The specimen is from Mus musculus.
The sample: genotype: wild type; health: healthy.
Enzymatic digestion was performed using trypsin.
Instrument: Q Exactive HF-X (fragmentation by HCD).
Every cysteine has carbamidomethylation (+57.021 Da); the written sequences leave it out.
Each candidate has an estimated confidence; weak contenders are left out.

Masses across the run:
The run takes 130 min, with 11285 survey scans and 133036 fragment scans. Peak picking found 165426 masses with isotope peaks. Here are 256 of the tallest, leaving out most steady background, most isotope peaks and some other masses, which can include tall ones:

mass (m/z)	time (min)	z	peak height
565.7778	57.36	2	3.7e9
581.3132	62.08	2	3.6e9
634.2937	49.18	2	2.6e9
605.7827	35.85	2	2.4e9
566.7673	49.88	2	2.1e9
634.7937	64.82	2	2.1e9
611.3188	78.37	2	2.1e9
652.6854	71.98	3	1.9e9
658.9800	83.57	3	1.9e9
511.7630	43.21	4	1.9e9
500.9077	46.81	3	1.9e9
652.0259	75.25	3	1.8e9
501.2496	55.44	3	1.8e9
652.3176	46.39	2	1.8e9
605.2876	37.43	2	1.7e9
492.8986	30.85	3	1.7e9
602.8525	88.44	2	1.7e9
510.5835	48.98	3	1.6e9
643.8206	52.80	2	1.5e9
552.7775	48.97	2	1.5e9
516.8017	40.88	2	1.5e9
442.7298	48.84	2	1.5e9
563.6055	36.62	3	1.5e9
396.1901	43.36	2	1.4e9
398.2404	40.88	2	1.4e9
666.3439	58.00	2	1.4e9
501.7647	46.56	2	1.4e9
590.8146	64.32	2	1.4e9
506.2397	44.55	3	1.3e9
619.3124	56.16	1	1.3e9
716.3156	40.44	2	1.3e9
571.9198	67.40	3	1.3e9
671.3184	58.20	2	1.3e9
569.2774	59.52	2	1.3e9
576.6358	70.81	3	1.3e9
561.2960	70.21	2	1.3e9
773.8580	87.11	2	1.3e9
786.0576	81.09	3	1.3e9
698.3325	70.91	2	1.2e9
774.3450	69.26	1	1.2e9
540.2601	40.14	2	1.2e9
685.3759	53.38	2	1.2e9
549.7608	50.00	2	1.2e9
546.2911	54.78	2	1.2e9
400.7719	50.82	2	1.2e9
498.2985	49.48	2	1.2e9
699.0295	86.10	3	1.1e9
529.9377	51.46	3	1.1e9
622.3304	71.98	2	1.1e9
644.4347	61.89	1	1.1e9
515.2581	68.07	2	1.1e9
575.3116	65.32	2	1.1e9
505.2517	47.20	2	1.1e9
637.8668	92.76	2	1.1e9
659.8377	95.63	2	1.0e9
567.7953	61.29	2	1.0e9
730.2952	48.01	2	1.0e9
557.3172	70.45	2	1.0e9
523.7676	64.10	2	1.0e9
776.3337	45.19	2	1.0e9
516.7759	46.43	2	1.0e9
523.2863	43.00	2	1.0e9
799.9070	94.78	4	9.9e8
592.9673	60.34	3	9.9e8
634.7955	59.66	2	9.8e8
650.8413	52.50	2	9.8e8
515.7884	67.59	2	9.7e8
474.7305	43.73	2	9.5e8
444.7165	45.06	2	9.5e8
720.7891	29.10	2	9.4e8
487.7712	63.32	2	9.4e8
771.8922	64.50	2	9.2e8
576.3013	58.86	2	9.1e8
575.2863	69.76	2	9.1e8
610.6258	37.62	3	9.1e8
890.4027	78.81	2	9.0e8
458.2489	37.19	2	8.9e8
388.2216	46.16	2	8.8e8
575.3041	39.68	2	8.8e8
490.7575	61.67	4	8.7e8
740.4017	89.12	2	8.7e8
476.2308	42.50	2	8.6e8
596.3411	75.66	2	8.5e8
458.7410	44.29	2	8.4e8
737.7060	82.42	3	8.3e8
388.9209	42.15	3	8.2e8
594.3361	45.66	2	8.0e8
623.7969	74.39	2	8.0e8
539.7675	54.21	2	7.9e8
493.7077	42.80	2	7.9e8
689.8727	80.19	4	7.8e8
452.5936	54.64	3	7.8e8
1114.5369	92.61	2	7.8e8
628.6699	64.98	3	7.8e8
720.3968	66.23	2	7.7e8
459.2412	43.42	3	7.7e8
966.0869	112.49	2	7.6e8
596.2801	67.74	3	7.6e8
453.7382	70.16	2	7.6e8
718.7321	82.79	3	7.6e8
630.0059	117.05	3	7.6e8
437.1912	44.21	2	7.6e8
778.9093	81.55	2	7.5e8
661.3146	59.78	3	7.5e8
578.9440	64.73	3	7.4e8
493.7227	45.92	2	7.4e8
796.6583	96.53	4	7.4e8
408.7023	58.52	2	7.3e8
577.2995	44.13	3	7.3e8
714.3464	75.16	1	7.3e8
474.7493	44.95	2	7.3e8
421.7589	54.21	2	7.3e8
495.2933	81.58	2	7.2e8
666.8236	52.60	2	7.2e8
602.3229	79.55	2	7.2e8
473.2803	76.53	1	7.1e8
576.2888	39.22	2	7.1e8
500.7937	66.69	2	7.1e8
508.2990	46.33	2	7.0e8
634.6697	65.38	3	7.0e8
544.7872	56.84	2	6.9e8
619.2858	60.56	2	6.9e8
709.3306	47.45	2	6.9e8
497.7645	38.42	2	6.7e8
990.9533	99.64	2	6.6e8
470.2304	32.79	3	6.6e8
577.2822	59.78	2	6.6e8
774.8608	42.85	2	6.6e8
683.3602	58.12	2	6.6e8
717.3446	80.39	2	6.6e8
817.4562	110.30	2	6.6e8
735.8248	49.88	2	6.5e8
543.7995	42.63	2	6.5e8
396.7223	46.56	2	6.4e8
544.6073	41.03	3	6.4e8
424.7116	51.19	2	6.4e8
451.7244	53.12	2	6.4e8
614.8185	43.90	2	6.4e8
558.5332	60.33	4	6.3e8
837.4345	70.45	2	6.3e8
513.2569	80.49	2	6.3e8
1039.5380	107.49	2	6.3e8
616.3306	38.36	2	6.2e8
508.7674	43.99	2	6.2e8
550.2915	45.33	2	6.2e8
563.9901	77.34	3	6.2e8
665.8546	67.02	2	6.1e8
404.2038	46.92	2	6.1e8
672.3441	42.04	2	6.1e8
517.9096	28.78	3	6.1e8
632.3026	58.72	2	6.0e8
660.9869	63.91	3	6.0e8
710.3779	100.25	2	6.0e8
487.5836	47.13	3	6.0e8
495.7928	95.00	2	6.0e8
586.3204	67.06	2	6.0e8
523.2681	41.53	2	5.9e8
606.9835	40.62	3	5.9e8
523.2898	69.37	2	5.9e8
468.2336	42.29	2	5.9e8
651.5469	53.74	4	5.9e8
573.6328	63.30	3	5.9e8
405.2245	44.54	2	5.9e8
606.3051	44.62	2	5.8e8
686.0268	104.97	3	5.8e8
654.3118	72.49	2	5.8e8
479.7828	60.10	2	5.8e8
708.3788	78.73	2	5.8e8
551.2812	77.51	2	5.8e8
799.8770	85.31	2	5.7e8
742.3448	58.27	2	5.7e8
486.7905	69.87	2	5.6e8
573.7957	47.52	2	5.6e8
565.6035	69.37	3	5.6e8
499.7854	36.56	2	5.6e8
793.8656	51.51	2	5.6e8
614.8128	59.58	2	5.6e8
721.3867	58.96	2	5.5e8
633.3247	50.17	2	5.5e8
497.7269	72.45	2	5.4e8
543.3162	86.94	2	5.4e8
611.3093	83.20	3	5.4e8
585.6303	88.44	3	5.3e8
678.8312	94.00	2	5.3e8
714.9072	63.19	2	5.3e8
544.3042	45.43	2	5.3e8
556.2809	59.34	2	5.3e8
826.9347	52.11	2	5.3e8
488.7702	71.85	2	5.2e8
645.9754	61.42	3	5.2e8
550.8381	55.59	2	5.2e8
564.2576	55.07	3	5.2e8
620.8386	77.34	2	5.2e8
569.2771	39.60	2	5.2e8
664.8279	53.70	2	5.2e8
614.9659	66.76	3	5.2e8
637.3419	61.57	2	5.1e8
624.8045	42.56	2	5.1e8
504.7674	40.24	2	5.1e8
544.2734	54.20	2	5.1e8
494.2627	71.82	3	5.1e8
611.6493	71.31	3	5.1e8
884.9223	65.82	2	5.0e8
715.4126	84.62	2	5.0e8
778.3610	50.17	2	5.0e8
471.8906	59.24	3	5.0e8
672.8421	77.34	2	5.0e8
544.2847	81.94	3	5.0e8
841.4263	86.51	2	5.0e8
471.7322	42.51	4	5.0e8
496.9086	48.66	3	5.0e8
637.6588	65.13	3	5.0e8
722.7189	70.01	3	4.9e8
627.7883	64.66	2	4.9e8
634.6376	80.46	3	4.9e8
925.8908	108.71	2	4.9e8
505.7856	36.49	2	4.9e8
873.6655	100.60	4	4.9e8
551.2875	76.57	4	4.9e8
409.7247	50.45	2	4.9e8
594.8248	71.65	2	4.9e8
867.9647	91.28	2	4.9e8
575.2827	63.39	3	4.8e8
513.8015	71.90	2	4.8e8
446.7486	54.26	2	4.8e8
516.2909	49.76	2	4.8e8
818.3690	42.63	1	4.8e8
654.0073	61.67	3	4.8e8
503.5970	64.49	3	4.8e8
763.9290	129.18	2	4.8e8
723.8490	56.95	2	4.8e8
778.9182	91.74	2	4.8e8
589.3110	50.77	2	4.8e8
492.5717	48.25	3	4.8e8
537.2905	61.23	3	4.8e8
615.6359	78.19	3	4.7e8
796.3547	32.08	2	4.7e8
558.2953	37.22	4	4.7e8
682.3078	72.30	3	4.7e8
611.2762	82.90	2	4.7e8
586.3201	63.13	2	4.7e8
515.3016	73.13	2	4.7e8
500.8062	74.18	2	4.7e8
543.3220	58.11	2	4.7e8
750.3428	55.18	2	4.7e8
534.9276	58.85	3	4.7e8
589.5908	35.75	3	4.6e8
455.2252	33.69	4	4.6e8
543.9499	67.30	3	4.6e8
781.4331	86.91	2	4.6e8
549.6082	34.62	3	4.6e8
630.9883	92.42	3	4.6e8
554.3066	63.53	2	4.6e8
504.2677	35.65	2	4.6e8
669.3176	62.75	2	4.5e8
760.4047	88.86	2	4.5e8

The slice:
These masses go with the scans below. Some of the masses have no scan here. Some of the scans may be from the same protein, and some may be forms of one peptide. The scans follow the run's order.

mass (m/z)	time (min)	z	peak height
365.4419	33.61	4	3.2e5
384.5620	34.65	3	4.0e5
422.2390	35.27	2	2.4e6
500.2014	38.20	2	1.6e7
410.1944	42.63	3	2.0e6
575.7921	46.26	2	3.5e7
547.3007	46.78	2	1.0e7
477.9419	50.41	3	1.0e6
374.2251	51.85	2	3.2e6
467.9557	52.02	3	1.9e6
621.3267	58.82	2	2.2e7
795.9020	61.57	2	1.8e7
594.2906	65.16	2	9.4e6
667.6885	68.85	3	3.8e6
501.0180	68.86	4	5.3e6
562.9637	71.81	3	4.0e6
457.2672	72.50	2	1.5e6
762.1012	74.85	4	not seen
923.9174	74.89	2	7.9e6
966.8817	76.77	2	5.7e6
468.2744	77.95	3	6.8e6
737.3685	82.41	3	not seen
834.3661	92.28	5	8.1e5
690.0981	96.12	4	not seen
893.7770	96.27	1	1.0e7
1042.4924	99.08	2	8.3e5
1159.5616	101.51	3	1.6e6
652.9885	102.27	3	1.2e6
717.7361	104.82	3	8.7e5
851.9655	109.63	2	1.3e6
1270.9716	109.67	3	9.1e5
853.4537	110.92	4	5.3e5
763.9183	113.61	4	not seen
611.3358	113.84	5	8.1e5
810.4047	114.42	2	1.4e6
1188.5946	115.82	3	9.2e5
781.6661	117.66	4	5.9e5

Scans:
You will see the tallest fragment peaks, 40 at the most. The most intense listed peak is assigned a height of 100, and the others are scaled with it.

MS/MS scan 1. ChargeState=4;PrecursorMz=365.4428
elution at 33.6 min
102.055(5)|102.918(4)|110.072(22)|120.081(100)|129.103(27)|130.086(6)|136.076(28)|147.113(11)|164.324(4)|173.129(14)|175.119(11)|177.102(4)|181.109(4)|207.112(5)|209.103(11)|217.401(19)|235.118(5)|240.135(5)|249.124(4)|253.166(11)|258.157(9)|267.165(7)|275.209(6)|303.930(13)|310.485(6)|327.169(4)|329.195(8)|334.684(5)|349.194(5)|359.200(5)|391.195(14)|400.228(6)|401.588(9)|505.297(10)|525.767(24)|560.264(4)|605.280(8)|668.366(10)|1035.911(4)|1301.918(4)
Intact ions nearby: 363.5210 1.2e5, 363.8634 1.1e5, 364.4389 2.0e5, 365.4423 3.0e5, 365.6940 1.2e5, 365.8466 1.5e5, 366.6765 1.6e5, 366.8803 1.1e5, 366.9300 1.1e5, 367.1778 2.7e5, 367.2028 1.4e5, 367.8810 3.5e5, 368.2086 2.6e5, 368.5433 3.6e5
Proposed sequence: unassigned

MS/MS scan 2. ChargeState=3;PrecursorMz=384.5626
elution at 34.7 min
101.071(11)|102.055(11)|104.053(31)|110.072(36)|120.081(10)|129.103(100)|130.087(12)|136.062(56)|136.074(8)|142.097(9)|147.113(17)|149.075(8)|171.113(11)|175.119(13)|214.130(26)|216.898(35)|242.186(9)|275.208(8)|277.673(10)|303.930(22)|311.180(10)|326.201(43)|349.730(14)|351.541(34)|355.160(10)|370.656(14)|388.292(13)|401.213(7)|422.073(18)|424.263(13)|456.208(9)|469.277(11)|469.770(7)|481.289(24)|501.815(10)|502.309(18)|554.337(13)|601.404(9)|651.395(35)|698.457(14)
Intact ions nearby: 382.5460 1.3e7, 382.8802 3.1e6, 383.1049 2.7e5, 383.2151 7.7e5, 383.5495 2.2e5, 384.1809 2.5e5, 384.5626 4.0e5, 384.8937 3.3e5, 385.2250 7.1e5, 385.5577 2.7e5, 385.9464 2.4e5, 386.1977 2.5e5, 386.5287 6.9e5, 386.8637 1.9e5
Proposed sequence: MQIKPPGKPR, probable
Annotation:
* 175.119 = y1
* 554.337 = y5
* 277.673 = y5 2+
* 651.395 = y6
* 326.201 = y6 2+
* 502.309 = y9-NH3 2+
* 101.071 = imm. Q
* 104.053 = imm. M
Apparently also in the isolation window: TPQEPGGVLKK, charge 3, m/z 385.22; its peaks: y1 147.113, y2 275.208, y3 388.292, b4 456.208, y6 601.404, y7 698.457

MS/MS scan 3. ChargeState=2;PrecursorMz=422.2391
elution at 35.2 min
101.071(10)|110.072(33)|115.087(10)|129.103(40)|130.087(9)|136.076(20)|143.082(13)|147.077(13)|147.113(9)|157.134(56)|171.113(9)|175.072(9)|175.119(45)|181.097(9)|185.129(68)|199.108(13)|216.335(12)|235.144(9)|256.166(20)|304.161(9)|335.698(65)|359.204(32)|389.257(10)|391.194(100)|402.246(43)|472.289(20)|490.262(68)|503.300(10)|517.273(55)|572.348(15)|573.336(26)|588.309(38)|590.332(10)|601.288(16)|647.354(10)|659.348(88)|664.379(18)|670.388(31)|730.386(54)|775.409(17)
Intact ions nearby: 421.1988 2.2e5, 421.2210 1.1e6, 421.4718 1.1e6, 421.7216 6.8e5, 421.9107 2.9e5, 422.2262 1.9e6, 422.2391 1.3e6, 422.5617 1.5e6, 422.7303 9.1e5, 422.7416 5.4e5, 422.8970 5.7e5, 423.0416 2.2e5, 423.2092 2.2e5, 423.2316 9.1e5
Proposed sequence: AIAVNAER, uncertain
Annotation:
* 175.119 = y1
* 304.161 = y2
* 588.309 = y5
* 659.348 = y6
* 185.129 = b2
* 256.166 = b3
* 157.134 = a2
Apparently also in the isolation window: KFIGGSGQVSER, charge 3, m/z 422.23; its peaks: b3 389.257, y3 391.194, y4 490.262, b5 503.300, b6 590.332, b7 647.354, b8 775.409

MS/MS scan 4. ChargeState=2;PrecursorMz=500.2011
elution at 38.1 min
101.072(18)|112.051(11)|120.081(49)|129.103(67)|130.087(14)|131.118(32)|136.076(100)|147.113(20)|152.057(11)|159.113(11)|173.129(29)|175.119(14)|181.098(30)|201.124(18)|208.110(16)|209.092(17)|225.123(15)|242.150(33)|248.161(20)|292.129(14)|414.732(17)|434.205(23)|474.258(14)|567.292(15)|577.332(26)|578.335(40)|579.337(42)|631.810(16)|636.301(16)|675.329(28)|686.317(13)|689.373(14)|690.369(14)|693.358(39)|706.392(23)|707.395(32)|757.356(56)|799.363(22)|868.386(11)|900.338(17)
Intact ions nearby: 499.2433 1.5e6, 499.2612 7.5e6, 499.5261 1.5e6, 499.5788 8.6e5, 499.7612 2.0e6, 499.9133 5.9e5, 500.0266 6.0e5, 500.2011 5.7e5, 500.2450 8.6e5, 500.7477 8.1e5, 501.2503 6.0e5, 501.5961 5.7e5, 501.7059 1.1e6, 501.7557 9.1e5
Proposed sequence: VSEDMCMK, probable
Annotation:
* 147.113 = y1
* 900.338 = y7
* 129.103 = y1-H2O
* 130.087 = y1-NH3
* 159.113 = a2

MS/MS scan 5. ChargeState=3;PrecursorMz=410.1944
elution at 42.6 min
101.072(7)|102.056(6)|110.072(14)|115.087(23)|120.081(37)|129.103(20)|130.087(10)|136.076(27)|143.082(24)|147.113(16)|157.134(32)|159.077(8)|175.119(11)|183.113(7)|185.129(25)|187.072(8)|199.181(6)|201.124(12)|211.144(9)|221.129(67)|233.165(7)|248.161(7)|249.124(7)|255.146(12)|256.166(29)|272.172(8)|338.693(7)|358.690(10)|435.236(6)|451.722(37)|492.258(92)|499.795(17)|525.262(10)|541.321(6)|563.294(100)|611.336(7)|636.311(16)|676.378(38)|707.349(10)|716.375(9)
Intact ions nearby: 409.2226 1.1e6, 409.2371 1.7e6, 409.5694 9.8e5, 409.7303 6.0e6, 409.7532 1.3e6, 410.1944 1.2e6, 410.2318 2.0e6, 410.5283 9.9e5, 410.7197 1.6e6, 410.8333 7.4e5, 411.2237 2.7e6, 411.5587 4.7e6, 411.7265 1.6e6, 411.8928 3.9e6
Proposed sequence: no confident match

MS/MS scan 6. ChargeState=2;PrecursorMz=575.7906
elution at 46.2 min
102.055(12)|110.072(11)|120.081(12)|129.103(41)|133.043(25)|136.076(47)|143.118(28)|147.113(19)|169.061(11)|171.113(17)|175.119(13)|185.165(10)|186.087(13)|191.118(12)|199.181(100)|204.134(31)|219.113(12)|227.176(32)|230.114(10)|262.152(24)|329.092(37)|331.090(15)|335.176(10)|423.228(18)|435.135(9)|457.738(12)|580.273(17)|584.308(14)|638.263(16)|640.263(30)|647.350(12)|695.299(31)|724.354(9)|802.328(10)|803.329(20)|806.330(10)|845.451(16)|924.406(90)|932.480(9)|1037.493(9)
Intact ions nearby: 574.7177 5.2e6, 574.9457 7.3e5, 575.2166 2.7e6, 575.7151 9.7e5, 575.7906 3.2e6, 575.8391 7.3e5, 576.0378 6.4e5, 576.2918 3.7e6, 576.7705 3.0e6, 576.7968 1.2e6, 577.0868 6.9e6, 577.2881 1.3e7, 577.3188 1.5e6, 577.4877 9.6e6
Proposed sequence: IITQDGDNFK, secure
Annotation:
* 147.113 = y1
* 580.273 = y5
* 695.299 = y6
* 924.406 = y8
* 1037.493 = y9
* 227.176 = b2
* 129.103 = y1-H2O
* 806.330 = y7-NH3
* 199.181 = a2
* 120.081 = imm. F

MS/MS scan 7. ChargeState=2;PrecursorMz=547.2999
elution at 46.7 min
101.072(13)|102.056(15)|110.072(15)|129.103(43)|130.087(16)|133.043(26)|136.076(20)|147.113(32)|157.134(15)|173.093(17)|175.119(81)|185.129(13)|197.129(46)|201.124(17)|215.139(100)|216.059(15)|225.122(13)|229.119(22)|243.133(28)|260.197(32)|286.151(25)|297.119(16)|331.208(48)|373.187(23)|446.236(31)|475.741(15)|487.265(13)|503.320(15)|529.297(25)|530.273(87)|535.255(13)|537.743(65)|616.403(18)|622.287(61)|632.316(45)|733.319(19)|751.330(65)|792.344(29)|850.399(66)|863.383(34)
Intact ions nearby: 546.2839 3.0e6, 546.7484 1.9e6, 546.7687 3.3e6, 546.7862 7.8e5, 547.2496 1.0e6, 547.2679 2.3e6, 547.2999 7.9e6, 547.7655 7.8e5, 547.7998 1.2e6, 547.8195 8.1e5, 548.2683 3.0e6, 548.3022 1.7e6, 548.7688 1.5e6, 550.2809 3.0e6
Proposed sequence: EANYIDKIK, probable
Annotation:
* 147.113 = y1
* 260.197 = y2
* 503.320 = y4
* 616.403 = y5
* 129.103 = y1-H2O
* 130.087 = y1-NH3
* 297.119 = b3-H2O
* 102.056 = a1
* 173.093 = a2
* 136.076 = imm. Y
Apparently also in the isolation window: QTACWDGVR, charge 2, m/z 546.75; its peaks: y1 175.119, y3 331.208, y4 446.236, y5 632.316, y6 792.344, y7 863.383

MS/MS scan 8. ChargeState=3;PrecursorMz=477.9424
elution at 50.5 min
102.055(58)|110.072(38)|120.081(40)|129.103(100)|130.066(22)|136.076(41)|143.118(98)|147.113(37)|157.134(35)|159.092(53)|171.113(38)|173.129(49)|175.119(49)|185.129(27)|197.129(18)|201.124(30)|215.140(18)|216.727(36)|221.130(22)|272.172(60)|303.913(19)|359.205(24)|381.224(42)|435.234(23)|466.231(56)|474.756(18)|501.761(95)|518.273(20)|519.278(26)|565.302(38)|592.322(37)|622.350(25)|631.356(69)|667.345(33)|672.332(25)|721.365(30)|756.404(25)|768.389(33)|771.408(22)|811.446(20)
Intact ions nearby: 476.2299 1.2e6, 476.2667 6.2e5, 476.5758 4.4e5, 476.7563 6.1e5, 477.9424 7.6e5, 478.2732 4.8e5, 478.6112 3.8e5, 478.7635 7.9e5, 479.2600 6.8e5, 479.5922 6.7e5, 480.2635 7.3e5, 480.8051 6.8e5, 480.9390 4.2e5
Proposed sequence: AVSLLHTHTIPSR, probable
Annotation:
* 175.119 = y1
* 359.205 = y3
* 811.446 = y7
* 474.756 = y8 2+
* 631.356 = y11 2+
* 171.113 = b2
* 622.350 = y11-H2O 2+
* 143.118 = a2
* 110.072 = imm. H

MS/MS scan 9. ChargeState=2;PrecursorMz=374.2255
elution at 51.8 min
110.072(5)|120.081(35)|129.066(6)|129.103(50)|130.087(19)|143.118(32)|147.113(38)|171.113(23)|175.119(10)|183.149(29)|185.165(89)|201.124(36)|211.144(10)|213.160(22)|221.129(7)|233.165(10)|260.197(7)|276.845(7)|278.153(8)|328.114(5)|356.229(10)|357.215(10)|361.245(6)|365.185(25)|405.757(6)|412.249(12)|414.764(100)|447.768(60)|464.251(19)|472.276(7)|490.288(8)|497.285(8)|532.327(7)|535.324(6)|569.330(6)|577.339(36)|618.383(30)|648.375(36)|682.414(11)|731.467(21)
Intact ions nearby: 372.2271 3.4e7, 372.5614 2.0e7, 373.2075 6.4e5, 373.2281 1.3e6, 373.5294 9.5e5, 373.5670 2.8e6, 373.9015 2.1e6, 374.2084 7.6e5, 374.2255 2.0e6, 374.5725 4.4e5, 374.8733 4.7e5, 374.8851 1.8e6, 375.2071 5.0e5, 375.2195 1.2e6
Proposed sequence: VAIVSMK, secure
Annotation:
* 147.113 = y1
* 278.153 = y2
* 365.185 = y3
* 464.251 = y4
* 577.339 = y5
* 648.375 = y6
* 171.113 = b2
* 129.103 = y1-H2O
* 130.087 = y1-NH3
* 143.118 = a2

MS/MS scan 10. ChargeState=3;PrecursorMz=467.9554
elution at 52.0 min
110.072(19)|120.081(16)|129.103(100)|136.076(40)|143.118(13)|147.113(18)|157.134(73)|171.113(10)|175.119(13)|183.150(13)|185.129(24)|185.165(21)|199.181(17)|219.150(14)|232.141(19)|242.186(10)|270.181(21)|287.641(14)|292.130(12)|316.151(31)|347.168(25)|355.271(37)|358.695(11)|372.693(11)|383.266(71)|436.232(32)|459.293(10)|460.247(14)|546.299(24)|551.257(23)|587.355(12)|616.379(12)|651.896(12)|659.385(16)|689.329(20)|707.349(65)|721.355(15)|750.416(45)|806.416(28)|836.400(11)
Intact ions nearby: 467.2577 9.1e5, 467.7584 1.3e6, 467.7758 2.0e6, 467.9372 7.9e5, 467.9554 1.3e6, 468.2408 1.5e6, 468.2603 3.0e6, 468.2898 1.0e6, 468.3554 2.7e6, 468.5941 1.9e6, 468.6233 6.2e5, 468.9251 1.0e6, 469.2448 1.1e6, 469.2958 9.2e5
Proposed sequence: VAIVSMKGEIVKK, probable
Annotation:
* 147.113 = y1
* 616.379 = y11 2+
* 651.896 = y12 2+
* 171.113 = b2
* 383.266 = b4
* 129.103 = y1-H2O
* 143.118 = a2
* 355.271 = a4

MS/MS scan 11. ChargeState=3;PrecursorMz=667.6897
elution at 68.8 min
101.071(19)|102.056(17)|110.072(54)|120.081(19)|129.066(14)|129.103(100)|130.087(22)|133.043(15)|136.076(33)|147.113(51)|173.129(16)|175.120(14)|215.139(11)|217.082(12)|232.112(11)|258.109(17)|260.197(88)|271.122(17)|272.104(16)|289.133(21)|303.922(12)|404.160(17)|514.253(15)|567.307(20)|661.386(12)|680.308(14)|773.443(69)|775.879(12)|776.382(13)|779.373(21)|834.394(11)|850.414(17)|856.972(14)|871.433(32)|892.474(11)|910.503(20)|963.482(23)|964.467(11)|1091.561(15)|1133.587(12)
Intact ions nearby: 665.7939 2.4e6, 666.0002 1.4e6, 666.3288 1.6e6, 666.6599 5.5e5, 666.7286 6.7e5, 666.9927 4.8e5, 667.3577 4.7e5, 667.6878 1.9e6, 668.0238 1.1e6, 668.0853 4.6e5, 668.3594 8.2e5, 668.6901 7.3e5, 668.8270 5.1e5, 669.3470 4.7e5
Proposed sequence: CKDYIVALQHPVTTDIK, secure
Annotation:
* 147.113 = y1
* 260.197 = y2
* 773.443 = y7
* 910.503 = y8
* 856.972 = y15 2+
* 289.133 = b2
* 404.160 = b3
* 680.308 = b5
* 779.373 = b6
* 850.414 = b7
* 1091.561 = b9
* 871.433 = b15 2+
* 129.103 = y1-H2O
* 130.087 = y1-NH3
* 271.122 = b2-H2O
* 272.104 = b2-NH3
* 133.043 = a1
* 217.082 = int(TD)
* 514.253 = int(PVTTD)
* 101.071 = imm. Q
* 110.072 = imm. H
* 136.076 = imm. Y

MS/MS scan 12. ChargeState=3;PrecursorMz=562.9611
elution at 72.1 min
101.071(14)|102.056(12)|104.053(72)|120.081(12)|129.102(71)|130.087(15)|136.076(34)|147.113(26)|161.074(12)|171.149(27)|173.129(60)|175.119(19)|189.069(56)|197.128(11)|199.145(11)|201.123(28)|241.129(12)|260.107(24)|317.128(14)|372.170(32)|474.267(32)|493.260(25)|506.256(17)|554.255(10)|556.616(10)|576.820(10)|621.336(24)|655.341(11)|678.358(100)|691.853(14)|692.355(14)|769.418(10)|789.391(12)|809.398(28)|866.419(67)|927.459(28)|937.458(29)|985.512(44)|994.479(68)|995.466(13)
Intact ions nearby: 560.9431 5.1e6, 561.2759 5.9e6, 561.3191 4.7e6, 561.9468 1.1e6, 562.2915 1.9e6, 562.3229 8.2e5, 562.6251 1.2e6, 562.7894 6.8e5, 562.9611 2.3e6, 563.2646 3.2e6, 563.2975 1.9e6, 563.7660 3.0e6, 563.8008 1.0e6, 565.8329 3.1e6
Proposed sequence: no reliable match
Part of the spectrum fits: MGAGMGFGLER, charge 2, m/z 563.26; its peaks: y1 175.119, b2 189.069, b3 260.107, b4 317.128, y4 474.267, y5 621.336, y6 678.358, y7 809.398, y8 866.419, y9 937.458, y10 994.479

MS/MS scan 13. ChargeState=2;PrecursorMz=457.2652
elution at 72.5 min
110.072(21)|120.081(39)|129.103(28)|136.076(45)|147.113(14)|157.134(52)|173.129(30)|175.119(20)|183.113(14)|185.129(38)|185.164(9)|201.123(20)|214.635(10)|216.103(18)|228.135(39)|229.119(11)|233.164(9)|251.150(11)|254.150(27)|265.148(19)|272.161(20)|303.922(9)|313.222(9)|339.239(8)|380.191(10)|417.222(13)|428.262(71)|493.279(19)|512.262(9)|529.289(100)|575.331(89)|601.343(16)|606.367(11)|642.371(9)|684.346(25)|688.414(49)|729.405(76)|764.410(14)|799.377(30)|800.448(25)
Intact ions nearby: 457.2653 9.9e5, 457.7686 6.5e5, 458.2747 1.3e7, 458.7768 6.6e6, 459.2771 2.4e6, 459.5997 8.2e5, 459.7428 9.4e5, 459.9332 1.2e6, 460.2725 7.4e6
Proposed sequence: LASLPAWR, secure
Annotation:
* 175.119 = y1
* 529.289 = y4
* 265.148 = y4 2+
* 642.371 = y5
* 729.405 = y6
* 800.448 = y7
* 185.129 = b2
* 272.161 = b3
* 512.262 = y4-NH3
* 254.150 = b3-H2O
* 157.134 = a2
Apparently also in the isolation window: HLEIIYAINQR, charge 3, m/z 457.26; its peaks: b2 251.150, b3 380.191, y3 417.222, b4 493.279, y5 601.343, b5 606.367, y6 764.410

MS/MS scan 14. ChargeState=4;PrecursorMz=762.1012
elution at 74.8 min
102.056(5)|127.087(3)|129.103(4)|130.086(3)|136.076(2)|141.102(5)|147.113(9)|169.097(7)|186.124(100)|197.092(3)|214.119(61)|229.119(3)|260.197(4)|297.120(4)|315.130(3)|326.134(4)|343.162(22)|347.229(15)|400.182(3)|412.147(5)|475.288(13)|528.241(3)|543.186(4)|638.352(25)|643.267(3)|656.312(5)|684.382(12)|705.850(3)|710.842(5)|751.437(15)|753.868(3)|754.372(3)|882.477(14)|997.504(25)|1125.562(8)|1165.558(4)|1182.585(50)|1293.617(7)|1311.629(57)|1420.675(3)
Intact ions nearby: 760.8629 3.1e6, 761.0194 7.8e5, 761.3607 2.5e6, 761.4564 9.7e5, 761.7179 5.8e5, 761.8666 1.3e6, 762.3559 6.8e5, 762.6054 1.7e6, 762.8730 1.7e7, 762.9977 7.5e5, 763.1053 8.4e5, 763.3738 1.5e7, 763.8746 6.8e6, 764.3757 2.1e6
Proposed sequence: SAEQHLISMCEDHDRILLAGCPSYDK, uncertain
Annotation:
* 147.113 = y1
* 754.372 = y13 2+
* 129.103 = y1-H2O
* 130.086 = y1-NH3
* 102.056 = imm. E
* 136.076 = imm. Y
Apparently also in the isolation window: NVEGQDMLYQSLK, charge 2, m/z 762.87; its peaks: b2 214.119, y2 260.197, b3 343.162, y3 347.229, b4 400.182, y4 475.288, b5 528.241, y5 638.352, b6 643.267, y6 751.437, y7 882.477, y8 997.504, y9 1125.562, y10 1182.585, y11 1311.629

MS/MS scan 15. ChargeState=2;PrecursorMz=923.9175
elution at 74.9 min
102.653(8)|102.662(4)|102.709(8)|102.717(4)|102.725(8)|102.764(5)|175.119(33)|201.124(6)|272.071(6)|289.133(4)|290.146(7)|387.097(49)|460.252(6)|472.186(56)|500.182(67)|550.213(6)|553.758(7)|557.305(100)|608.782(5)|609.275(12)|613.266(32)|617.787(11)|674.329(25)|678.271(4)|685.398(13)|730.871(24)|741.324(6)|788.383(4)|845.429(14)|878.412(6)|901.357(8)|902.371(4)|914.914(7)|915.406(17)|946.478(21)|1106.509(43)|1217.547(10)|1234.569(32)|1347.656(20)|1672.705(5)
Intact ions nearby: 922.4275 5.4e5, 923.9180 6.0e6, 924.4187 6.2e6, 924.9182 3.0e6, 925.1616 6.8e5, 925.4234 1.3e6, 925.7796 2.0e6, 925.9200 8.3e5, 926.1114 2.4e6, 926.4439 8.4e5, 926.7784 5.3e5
Proposed sequence: CQ[Ammonia-loss]DILQCTCKPGLDR, probable
Annotation:
* 175.119 = y1
* 290.146 = y2
* 460.252 = y4
* 557.305 = y5
* 685.398 = y6
* 845.429 = y7
* 946.478 = y8
* 1106.509 = y9
* 553.758 = y9 2+
* 1234.569 = y10
* 617.787 = y10 2+
* 1347.656 = y11
* 674.329 = y11 2+
* 730.871 = y12 2+
* 788.383 = y13 2+
* 272.071 = b2
* 387.097 = b3
* 500.182 = b4
* 613.266 = b5
* 741.324 = b6
* 901.357 = b7
* 1672.705 = b14
* 1217.547 = y10-NH3
* 608.782 = y10-H2O 2+
* 609.275 = y10-NH3 2+
* 472.186 = a4
* 914.914 = precursor-H2O 2+
* 915.406 = precursor-NH3 2+
* 289.133 = int(CK)
* 550.213 = int(CTCK)

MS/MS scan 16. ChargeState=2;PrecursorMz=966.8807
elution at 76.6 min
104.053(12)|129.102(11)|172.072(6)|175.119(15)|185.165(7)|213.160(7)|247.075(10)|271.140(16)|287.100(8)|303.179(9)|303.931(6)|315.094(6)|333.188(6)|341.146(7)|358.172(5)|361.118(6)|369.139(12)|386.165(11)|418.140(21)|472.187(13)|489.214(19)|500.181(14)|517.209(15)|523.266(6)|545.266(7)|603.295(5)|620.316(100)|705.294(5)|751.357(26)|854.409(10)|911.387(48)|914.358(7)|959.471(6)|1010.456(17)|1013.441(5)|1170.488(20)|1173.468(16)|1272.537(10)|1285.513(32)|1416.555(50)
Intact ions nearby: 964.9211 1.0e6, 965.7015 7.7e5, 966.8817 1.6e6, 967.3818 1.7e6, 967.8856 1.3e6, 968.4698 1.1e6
Proposed sequence: MDNGVMDCVCMPGYQR, secure
Annotation:
* 175.119 = y1
* 303.179 = y2
* 523.266 = y4
* 620.316 = y5
* 751.357 = y6
* 911.387 = y7
* 1010.456 = y8
* 1170.488 = y9
* 1285.513 = y10
* 1416.555 = y11
* 247.075 = b2
* 361.118 = b3
* 418.140 = b4
* 517.209 = b5
* 603.295 = y5-NH3
* 500.181 = b5-NH3
* 489.214 = a5
* 172.072 = int(NG)
* 271.140 = int(NGV)
* 287.100 = int(DNG)
* 386.165 = int(DNGV)
* 104.053 = imm. M

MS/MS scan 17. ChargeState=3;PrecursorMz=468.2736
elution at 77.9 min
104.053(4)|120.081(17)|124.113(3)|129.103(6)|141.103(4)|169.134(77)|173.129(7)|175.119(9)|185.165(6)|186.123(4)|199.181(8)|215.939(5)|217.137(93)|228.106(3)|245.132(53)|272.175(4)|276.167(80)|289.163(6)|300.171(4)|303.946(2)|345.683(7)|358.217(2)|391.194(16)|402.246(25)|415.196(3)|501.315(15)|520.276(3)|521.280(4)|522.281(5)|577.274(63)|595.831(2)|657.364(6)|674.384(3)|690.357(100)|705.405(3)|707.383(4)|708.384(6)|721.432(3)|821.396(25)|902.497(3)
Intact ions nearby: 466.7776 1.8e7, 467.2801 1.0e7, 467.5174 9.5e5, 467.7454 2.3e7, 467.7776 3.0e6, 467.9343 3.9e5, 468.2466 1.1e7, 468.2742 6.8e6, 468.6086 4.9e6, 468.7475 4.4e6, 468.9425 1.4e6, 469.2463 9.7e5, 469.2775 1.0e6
Proposed sequence: VLKEIDGFVLNR, probable
Annotation:
* 175.119 = y1
* 289.163 = y2
* 402.246 = y3
* 501.315 = y4
* 705.405 = y6
* 595.831 = y10 2+
* 902.497 = b8
* 185.165 = a2
* 120.081 = imm. F
Apparently also in the isolation window: LMIWDTR, charge 2, m/z 467.75; its peaks: b2 245.132, y2 276.167, b3 358.217, y3 391.194, y4 577.274, y5 690.357, y6 821.396

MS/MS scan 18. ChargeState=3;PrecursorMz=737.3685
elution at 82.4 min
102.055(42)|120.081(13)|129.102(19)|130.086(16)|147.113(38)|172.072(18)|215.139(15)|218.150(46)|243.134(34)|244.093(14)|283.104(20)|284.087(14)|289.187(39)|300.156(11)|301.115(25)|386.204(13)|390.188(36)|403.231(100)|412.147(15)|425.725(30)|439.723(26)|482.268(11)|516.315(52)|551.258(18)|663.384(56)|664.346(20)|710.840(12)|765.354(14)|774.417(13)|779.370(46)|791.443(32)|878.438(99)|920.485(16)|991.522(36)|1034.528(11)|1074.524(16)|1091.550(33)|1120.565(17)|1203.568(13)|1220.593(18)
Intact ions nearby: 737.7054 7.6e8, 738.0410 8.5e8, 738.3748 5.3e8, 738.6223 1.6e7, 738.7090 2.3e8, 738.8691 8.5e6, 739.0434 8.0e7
Proposed sequence: TAFTSEQLLELEKEFHCK, uncertain
Annotation:
* 147.113 = y1
* 765.354 = b7
* 878.438 = b8
* 991.522 = b9
* 1120.565 = b10
* 129.102 = y1-H2O
* 130.086 = y1-NH3
* 102.055 = imm. E
* 120.081 = imm. F

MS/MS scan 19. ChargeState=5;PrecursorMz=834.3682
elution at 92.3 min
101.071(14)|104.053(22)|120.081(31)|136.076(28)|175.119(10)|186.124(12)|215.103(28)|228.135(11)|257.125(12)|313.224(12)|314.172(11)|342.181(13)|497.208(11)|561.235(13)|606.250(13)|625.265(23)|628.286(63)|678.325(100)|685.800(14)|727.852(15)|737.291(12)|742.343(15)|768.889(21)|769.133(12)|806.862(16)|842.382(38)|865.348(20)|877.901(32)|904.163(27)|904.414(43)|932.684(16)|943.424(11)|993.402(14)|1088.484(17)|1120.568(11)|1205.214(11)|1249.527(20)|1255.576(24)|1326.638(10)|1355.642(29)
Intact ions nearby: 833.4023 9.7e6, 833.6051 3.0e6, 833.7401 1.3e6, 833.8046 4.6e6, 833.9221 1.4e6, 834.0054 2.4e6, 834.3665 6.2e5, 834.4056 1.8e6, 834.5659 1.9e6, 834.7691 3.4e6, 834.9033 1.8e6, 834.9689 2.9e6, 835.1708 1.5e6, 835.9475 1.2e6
Proposed sequence: RGTMCMQQQQPMLSTQDFNMAAEIDPMNSDVYHHR, probable
Annotation:
* 175.119 = y1
* 1255.576 = y10
* 628.286 = y10 2+
* 685.800 = y11 2+
* 742.343 = y12 2+
* 806.862 = y13 2+
* 842.382 = y14 2+
* 877.901 = y15 2+
* 943.424 = y16 2+
* 606.250 = b5
* 737.291 = b6
* 865.348 = b7
* 993.402 = b8
* 497.208 = b8 2+
* 561.235 = b9 2+
* 1249.527 = b10
* 625.265 = b10 2+
* 215.103 = b4-NH3 2+
* 257.125 = int(QQ)
* 314.172 = int(AEI)
* 101.071 = imm. Q
* 104.053 = imm. M
* 120.081 = imm. F
* 136.076 = imm. Y

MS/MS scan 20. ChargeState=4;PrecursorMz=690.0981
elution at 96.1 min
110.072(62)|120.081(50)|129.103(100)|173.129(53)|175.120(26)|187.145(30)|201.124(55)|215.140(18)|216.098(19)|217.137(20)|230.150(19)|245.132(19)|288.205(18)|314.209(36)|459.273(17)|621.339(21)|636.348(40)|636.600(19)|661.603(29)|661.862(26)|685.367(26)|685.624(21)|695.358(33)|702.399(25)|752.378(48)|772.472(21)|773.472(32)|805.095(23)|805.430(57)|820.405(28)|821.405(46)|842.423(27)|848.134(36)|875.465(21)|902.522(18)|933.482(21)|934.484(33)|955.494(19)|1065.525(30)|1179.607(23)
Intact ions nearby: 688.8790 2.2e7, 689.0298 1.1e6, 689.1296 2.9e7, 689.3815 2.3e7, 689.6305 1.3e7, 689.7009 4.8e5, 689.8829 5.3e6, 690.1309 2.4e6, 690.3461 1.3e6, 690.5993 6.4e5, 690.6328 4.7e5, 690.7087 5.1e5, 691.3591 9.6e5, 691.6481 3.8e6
Proposed sequence: GILHAEMPCSEEPAHGLQLWVNLR, uncertain
Annotation:
* 175.120 = y1
* 288.205 = y2
* 702.399 = y12 2+
* 621.339 = b6
* 752.378 = b7
* 110.072 = imm. H

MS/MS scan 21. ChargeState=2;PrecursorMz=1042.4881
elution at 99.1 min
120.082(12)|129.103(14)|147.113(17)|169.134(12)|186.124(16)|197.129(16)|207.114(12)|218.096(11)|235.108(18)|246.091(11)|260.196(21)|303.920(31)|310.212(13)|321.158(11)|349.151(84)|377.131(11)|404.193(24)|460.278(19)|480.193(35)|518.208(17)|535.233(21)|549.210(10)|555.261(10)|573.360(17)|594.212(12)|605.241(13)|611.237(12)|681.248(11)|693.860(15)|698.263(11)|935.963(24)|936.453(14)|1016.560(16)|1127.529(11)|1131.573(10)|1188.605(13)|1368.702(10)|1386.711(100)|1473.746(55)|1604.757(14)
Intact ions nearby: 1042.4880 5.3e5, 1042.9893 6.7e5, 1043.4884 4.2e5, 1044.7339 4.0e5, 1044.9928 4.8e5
Proposed sequence: SFNMMSPTGDNSELLAEIK, secure
Annotation:
* 147.113 = y1
* 260.196 = y2
* 460.278 = y4
* 573.360 = y5
* 1016.560 = y9
* 1188.605 = y11
* 1386.711 = y13
* 693.860 = y13 2+
* 1473.746 = y14
* 235.108 = b2
* 349.151 = b3
* 480.193 = b4
* 611.237 = b5
* 698.263 = b6
* 129.103 = y1-H2O
* 1368.702 = y13-H2O
* 594.212 = b5-NH3
* 681.248 = b6-NH3
* 207.114 = a2
* 321.158 = a3
* 218.096 = int(NM-CO)
* 246.091 = int(NM)
* 377.131 = int(NMM)
* 120.082 = imm. F

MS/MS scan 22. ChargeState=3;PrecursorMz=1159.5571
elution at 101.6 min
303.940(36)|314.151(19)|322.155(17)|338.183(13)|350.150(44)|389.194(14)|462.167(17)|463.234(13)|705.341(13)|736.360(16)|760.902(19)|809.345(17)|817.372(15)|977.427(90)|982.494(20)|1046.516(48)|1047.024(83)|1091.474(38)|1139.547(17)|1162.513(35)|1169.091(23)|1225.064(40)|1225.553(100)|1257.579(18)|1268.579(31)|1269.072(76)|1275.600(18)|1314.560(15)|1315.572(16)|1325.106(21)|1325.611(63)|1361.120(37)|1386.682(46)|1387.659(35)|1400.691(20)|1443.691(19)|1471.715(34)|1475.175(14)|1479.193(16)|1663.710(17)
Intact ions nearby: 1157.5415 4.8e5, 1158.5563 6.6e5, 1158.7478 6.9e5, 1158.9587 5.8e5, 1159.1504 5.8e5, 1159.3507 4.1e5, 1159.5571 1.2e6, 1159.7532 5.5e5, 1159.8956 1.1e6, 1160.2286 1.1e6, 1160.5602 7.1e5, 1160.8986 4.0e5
Proposed sequence: YWLQNPGELQRPSFSAMPVLANPAATAACCR, probable
Annotation:
* 809.345 = y7
* 977.427 = y9
* 1091.474 = y10
* 1162.513 = y11
* 1275.600 = y12
* 1471.715 = y14
* 736.360 = y14 2+
* 1386.682 = y26 2+
* 1443.691 = y27 2+
* 350.150 = b2
* 463.234 = b3
* 705.341 = b5
* 1257.579 = y12-H2O
* 322.155 = a2

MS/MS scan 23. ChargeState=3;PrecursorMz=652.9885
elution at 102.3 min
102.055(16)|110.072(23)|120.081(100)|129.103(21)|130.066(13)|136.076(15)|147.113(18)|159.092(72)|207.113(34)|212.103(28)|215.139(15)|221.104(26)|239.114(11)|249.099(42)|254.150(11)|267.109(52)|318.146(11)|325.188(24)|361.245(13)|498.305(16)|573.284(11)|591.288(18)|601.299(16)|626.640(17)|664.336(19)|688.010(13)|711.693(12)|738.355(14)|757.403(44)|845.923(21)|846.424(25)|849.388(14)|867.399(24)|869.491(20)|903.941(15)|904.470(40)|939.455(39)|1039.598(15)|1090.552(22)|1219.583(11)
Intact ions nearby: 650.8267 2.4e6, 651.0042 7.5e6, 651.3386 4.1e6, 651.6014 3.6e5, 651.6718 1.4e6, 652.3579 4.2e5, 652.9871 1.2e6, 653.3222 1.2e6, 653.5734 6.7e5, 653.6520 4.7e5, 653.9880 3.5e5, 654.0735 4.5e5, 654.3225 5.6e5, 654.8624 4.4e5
Proposed sequence: EHPNLFEWFCVHTLK, secure
Annotation:
* 147.113 = y1
* 361.245 = y3
* 498.305 = y4
* 757.403 = y6
* 904.470 = y7
* 1090.552 = y8
* 1219.583 = y9
* 845.923 = y13 2+
* 267.109 = b2
* 591.288 = b5
* 738.355 = b6
* 867.399 = b7
* 849.388 = b13 2+
* 129.103 = y1-H2O
* 601.299 = y9-H2O 2+
* 249.099 = b2-H2O
* 573.284 = b5-H2O
* 102.055 = a1
* 239.114 = a2
* 212.103 = int(PN)
* 215.139 = int(TL)
* 325.188 = int(PNL)
* 110.072 = imm. H
* 120.081 = imm. F
* 159.092 = imm. W
* 846.424 = y13 2+ M+1

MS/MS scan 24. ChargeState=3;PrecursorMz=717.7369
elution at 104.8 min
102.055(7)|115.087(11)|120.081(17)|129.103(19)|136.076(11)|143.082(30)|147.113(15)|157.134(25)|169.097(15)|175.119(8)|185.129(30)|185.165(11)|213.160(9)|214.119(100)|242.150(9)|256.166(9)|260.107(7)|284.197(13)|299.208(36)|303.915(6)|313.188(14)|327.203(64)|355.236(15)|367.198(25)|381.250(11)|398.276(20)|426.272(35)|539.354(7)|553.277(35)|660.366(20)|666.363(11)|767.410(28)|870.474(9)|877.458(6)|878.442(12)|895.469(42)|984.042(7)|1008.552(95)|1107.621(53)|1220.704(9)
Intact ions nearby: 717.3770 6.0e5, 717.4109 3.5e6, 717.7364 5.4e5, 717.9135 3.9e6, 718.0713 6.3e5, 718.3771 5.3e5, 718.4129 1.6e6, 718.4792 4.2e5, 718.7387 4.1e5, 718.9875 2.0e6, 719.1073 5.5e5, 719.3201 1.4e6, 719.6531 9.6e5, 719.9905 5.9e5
Proposed sequence: ALVQTQDHLQLFLQQLAGK, uncertain
Annotation:
* 147.113 = y1
* 870.474 = y15 2+
* 984.042 = y17 2+
* 185.129 = b2
* 284.197 = b3
* 129.103 = y1-H2O
* 157.134 = a2
* 120.081 = imm. F
Apparently also in the isolation window: AAALVLQTIWGYK, charge 2, m/z 717.41; its peaks: b2 143.082, b3 214.119, b4 327.203, y3 367.198, b5 426.272, b6 539.354, y4 553.277, y5 666.363, y6 767.410, y7 895.469, y8 1008.552, y9 1107.621, y10 1220.704

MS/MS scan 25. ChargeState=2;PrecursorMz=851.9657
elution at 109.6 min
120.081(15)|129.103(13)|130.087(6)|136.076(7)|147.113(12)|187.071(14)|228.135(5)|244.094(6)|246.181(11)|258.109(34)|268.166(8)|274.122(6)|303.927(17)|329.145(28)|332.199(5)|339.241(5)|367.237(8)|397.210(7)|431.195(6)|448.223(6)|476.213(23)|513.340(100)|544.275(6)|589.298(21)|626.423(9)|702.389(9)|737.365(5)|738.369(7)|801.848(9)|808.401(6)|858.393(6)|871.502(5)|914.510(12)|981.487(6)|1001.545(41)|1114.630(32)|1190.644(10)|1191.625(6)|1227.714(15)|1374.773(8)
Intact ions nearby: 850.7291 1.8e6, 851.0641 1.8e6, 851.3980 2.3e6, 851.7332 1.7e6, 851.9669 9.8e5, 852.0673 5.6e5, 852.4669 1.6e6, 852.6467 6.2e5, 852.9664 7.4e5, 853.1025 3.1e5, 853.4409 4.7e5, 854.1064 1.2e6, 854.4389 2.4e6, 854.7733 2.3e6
Proposed sequence: DAAAFLLSCQIPGLVK, secure
Annotation:
* 147.113 = y1
* 246.181 = y2
* 513.340 = y5
* 626.423 = y6
* 914.510 = y8
* 1001.545 = y9
* 1114.630 = y10
* 1227.714 = y11
* 1374.773 = y12
* 187.071 = b2
* 258.109 = b3
* 329.145 = b4
* 476.213 = b5
* 589.298 = b6
* 129.103 = y1-H2O
* 130.087 = y1-NH3
* 448.223 = a5
* 268.166 = int(IPG)
* 332.199 = int(AFL)
* 367.237 = int(PGLV)
* 120.081 = imm. F

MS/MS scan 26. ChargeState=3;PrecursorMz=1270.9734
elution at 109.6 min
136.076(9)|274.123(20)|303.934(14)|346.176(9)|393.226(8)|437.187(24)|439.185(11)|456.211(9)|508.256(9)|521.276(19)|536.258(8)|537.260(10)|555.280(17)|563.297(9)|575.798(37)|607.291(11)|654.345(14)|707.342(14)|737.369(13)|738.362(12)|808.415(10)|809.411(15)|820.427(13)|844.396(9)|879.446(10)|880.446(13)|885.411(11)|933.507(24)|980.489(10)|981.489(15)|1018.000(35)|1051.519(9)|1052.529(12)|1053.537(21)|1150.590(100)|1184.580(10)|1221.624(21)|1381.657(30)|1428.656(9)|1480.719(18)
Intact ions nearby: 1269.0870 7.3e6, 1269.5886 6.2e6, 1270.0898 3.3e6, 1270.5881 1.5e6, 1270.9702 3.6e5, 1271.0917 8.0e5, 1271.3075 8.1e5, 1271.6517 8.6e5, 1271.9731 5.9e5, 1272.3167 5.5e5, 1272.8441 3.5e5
Proposed sequence: unassigned

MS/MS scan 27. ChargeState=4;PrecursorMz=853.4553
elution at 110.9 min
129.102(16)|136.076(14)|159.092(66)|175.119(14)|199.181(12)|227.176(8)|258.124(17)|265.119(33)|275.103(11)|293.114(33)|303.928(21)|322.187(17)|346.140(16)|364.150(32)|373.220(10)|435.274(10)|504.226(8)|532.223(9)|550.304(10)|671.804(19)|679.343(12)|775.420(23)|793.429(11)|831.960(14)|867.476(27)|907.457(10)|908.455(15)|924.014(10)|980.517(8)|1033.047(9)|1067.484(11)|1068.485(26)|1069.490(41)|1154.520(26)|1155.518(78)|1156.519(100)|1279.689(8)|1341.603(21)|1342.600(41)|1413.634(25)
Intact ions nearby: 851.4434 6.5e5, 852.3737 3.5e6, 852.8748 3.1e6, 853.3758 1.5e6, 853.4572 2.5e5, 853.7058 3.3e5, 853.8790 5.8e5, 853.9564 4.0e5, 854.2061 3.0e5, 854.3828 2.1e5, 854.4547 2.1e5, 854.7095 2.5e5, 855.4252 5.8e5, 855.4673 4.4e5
Proposed sequence: ILKQPATQSDTYSMLALGNVWLQTLHQPTR, probable
Annotation:
* 175.119 = y1
* 373.220 = y3
* 980.517 = y8
* 1279.689 = y10
* 775.420 = y13 2+
* 831.960 = y14 2+
* 867.476 = y15 2+
* 924.014 = y16 2+
* 1033.047 = y18 2+
* 227.176 = b2
* 199.181 = a2
* 136.076 = imm. Y
* 159.092 = imm. W
Apparently also in the isolation window: EYAWSCDLEDIFR, charge 2, m/z 852.37; its peaks: b2 293.114, y2 322.187, b3 364.150, y3 435.274, y5 679.343, y7 907.457, y8 1067.484, y9 1154.520

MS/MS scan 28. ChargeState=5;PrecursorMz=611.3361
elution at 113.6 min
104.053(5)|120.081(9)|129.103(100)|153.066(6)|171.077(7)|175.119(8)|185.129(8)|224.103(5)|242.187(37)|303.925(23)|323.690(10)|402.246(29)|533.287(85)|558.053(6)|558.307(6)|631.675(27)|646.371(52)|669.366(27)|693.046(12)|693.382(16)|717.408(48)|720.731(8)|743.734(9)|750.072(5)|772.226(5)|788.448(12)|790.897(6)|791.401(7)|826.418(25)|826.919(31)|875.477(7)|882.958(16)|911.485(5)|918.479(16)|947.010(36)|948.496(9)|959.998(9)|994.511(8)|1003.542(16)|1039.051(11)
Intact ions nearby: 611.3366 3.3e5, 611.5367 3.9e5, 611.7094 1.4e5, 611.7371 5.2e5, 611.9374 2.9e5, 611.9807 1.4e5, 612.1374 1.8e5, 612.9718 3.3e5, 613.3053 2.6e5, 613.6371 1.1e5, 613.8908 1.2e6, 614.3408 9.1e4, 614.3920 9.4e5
Proposed sequence: LKPDIMIVHGDRFDALALATSAALMNIR, probable
Annotation:
* 175.119 = y1
* 402.246 = y3
* 533.287 = y4
* 646.371 = y5
* 323.690 = y5 2+
* 717.408 = y6
* 788.448 = y7
* 875.477 = y8
* 242.187 = b2
* 911.485 = b16 2+
* 947.010 = b17 2+
* 631.675 = b17 3+
* 1003.542 = b18 2+
* 669.366 = b18 3+
* 693.046 = b19 3+
* 185.129 = int(AL)
* 104.053 = imm. M
* 120.081 = imm. F
* 693.382 = b19 3+ M+1

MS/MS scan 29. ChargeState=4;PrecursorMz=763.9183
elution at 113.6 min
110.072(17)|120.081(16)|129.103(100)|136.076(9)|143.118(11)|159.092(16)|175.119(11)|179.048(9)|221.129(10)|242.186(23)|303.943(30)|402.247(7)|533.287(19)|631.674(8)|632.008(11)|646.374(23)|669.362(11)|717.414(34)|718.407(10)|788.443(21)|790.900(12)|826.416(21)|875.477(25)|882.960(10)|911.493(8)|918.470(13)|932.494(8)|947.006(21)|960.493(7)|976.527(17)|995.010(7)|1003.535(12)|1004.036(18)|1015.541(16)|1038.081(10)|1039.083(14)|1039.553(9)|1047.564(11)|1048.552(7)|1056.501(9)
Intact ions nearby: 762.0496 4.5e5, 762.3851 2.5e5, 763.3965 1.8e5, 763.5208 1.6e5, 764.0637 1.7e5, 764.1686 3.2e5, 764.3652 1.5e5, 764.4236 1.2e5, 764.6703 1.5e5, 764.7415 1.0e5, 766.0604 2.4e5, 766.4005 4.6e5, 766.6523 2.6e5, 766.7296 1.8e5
Same neutral mass as scan 28, at another charge and at about the same time. The peaks in common include scan 28's b18 3+, y1, y3, y4, y5, y6, y7 and y8.
Proposed sequence: LKPDIMIVHGDRFDALALATSAALMNIR, probable
Annotation:
* 175.119 = y1
* 402.247 = y3
* 533.287 = y4
* 646.374 = y5
* 717.414 = y6
* 788.443 = y7
* 875.477 = y8
* 976.527 = y9
* 1047.564 = y10
* 242.186 = b2
* 911.493 = b16 2+
* 947.006 = b17 2+
* 631.674 = b17 3+
* 1003.535 = b18 2+
* 669.362 = b18 3+
* 995.010 = y19-NH3 2+
* 110.072 = imm. H
* 120.081 = imm. F
* 632.008 = b17 3+ M+1
* 1004.036 = b18 2+ M+1

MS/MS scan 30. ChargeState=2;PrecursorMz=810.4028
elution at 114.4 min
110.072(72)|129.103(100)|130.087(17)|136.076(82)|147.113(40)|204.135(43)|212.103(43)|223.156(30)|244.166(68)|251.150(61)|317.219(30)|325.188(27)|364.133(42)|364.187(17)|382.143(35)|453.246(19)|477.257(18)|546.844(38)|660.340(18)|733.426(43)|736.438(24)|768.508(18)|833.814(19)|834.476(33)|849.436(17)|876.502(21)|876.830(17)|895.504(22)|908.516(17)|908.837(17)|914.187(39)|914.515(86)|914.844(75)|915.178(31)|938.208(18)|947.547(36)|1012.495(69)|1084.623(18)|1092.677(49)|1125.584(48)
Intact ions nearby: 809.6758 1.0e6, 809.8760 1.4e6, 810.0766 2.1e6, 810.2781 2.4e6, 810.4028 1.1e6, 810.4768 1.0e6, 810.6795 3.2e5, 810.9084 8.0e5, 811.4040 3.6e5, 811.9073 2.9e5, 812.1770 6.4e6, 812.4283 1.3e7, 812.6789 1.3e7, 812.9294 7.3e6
Proposed sequence: MSYLLYQMLCGIK, secure
Annotation:
* 147.113 = y1
* 317.219 = y3
* 477.257 = y4
* 849.436 = y7
* 1012.495 = y8
* 1125.584 = y9
* 382.143 = b3
* 129.103 = y1-H2O
* 130.087 = y1-NH3
* 364.133 = b3-H2O
* 364.187 = int(SYL)
* 136.076 = imm. Y

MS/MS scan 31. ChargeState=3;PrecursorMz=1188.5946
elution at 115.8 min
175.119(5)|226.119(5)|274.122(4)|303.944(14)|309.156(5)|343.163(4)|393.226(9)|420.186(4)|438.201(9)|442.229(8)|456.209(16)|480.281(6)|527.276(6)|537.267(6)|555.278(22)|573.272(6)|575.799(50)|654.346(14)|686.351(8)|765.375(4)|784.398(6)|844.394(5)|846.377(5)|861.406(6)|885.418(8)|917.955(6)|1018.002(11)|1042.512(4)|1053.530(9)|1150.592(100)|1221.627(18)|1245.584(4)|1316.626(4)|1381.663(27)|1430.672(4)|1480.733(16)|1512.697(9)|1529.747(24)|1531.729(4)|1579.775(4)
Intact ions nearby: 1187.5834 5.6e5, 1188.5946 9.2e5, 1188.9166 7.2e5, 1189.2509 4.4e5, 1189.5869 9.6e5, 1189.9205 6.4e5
Proposed sequence: CLGELICTLNAANVPAGTEVVCAPPTAYIDFAR, probable
Annotation:
* 175.119 = y1
* 393.226 = y3
* 784.398 = y6
* 1053.530 = y9
* 527.276 = y9 2+
* 1150.592 = y10
* 575.799 = y10 2+
* 1221.627 = y11
* 1381.663 = y12
* 1480.733 = y13
* 1579.775 = y14
* 1018.002 = y19 2+
* 274.122 = b2
* 573.272 = b5
* 686.351 = b6
* 846.377 = b7
* 1245.584 = b11
* 1316.626 = b12
* 1430.672 = b13
* 1529.747 = b14
* 1042.512 = b9-H2O
* 1512.697 = b14-NH3
* 226.119 = int(PAG)
* 456.209 = int(PAGTE)
* 555.278 = int(PAGTEV)

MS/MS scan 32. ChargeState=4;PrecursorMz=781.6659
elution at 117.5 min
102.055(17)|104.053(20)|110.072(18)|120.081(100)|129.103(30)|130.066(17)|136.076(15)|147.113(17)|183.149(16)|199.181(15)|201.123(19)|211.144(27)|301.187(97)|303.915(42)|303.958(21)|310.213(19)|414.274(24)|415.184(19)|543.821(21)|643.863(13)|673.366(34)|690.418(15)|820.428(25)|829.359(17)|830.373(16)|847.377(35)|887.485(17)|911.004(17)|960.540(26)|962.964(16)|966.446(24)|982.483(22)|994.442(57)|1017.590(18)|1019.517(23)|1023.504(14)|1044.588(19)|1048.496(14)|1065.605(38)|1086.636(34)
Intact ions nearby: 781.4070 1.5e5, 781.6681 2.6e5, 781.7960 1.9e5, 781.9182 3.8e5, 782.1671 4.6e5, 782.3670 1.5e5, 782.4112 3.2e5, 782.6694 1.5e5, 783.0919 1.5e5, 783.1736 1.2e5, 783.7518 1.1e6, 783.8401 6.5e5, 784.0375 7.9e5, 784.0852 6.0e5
Proposed sequence: GRGCTVESFPLVIAGEHNIPWLLYLPGK, probable
Annotation:
* 147.113 = y1
* 301.187 = y3
* 414.274 = y4
* 690.418 = y6
* 1086.636 = y9
* 543.821 = y9 2+
* 911.004 = y16 2+
* 960.540 = y17 2+
* 1065.605 = y19 2+
* 847.377 = b8
* 994.442 = b9
* 962.964 = b18 2+
* 1019.517 = b19 2+
* 129.103 = y1-H2O
* 829.359 = b8-H2O
* 415.184 = b8-H2O 2+
* 966.446 = a9
* 183.149 = int(PL-CO)
* 201.123 = int(TV)
* 211.144 = int(PL)
* 310.213 = int(PLV)
* 102.055 = imm. E
* 110.072 = imm. H
* 120.081 = imm. F
* 136.076 = imm. Y

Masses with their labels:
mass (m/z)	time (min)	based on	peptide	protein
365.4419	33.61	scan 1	unlabelled	-
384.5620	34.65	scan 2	MQIKPPGKPR	Mphosph10
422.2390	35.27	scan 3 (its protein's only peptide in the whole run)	AIAVNAER (uncertain)	Lrp5, if the peptide is right (rests on one peptide)
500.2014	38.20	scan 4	VSEDMCMK	Cryl1
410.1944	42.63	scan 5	unlabelled	-
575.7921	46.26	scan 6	IITQDGDNFK	Rbp2
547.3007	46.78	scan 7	EANYIDKIK	Cryz
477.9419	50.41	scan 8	AVSLLHTHTIPSR	Gcn1
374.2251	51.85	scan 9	VAIVSMK	Gne
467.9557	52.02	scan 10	VAIVSMKGEIVKK	Gne
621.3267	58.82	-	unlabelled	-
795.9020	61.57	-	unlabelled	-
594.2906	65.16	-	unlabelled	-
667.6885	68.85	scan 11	CKDYIVALQHPVTTDIK	Gne
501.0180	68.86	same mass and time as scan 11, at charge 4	CKDYIVALQHPVTTDIK	Gne
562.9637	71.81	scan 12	unlabelled	-
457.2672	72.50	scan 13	LASLPAWR	Espn
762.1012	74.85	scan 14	SAEQHLISMCEDHDRILLAGCPSYDK (only a guess)	Gne, if the peptide is right
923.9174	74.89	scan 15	CQ[Ammonia-loss]DILQCTCKPGLDR	Muc13
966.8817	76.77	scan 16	MDNGVMDCVCMPGYQR	Muc13
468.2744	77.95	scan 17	VLKEIDGFVLNR	Cryl1
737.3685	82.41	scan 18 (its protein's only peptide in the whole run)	TAFTSEQLLELEKEFHCK (uncertain)	Gbx1 (or a close relative), if the peptide is right (rests on one peptide)
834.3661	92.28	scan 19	RGTMCMQQQQPMLSTQDFNMAAEIDPMNSDVYHHR	Tomm70
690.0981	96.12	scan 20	GILHAEMPCSEEPAHGLQLWVNLR (uncertain)	Pir, if the peptide is right
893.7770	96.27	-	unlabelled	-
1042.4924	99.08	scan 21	SFNMMSPTGDNSELLAEIK	Espn
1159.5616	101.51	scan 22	YWLQNPGELQRPSFSAMPVLANPAATAACCR	Acy3
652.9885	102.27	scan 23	EHPNLFEWFCVHTLK	Creld2
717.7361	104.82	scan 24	ALVQTQDHLQLFLQQLAGK (uncertain)	Emc1, if the peptide is right
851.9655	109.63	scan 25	DAAAFLLSCQIPGLVK	Cluh
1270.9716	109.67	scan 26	unlabelled	-
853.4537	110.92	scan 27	ILKQPATQSDTYSMLALGNVWLQTLHQPTR	Ctr9
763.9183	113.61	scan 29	LKPDIMIVHGDRFDALALATSAALMNIR	Gne
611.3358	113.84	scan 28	LKPDIMIVHGDRFDALALATSAALMNIR	Gne
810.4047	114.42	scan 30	MSYLLYQMLCGIK	Mapk9 (or a close relative)
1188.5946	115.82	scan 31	CLGELICTLNAANVPAGTEVVCAPPTAYIDFAR	Tpi1
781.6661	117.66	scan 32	GRGCTVESFPLVIAGEHNIPWLLYLPGK	Ggact

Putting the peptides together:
- Scans 4 and 17: 2 peptides of Lambda-crystallin homolog (Cryl1, Q99KP3). These scans cover residues 186-197 and 280-287 of its 319 residues.
- Scans 9, 10, 11, 28 and 29: 4 peptides of Bifunctional UDP-N-acetylglucosamine 2-epimerase/N-acetylmannosamine kinase (Gne, Q91WG8). These scans cover residues 102-129, 211-227 and 421-433 of its 722 residues. Scan 14 may belong here too.
- Scans 13 and 21: 2 peptides of Espin (Espn, Q9ET47). These scans cover residues 660-678 and 801-808 of its 871 residues.
- Scans 15 and 16: 2 peptides of Mucin-13 (Muc13, P19467). These scans cover residues 402-416 and 444-459 of its 573 residues.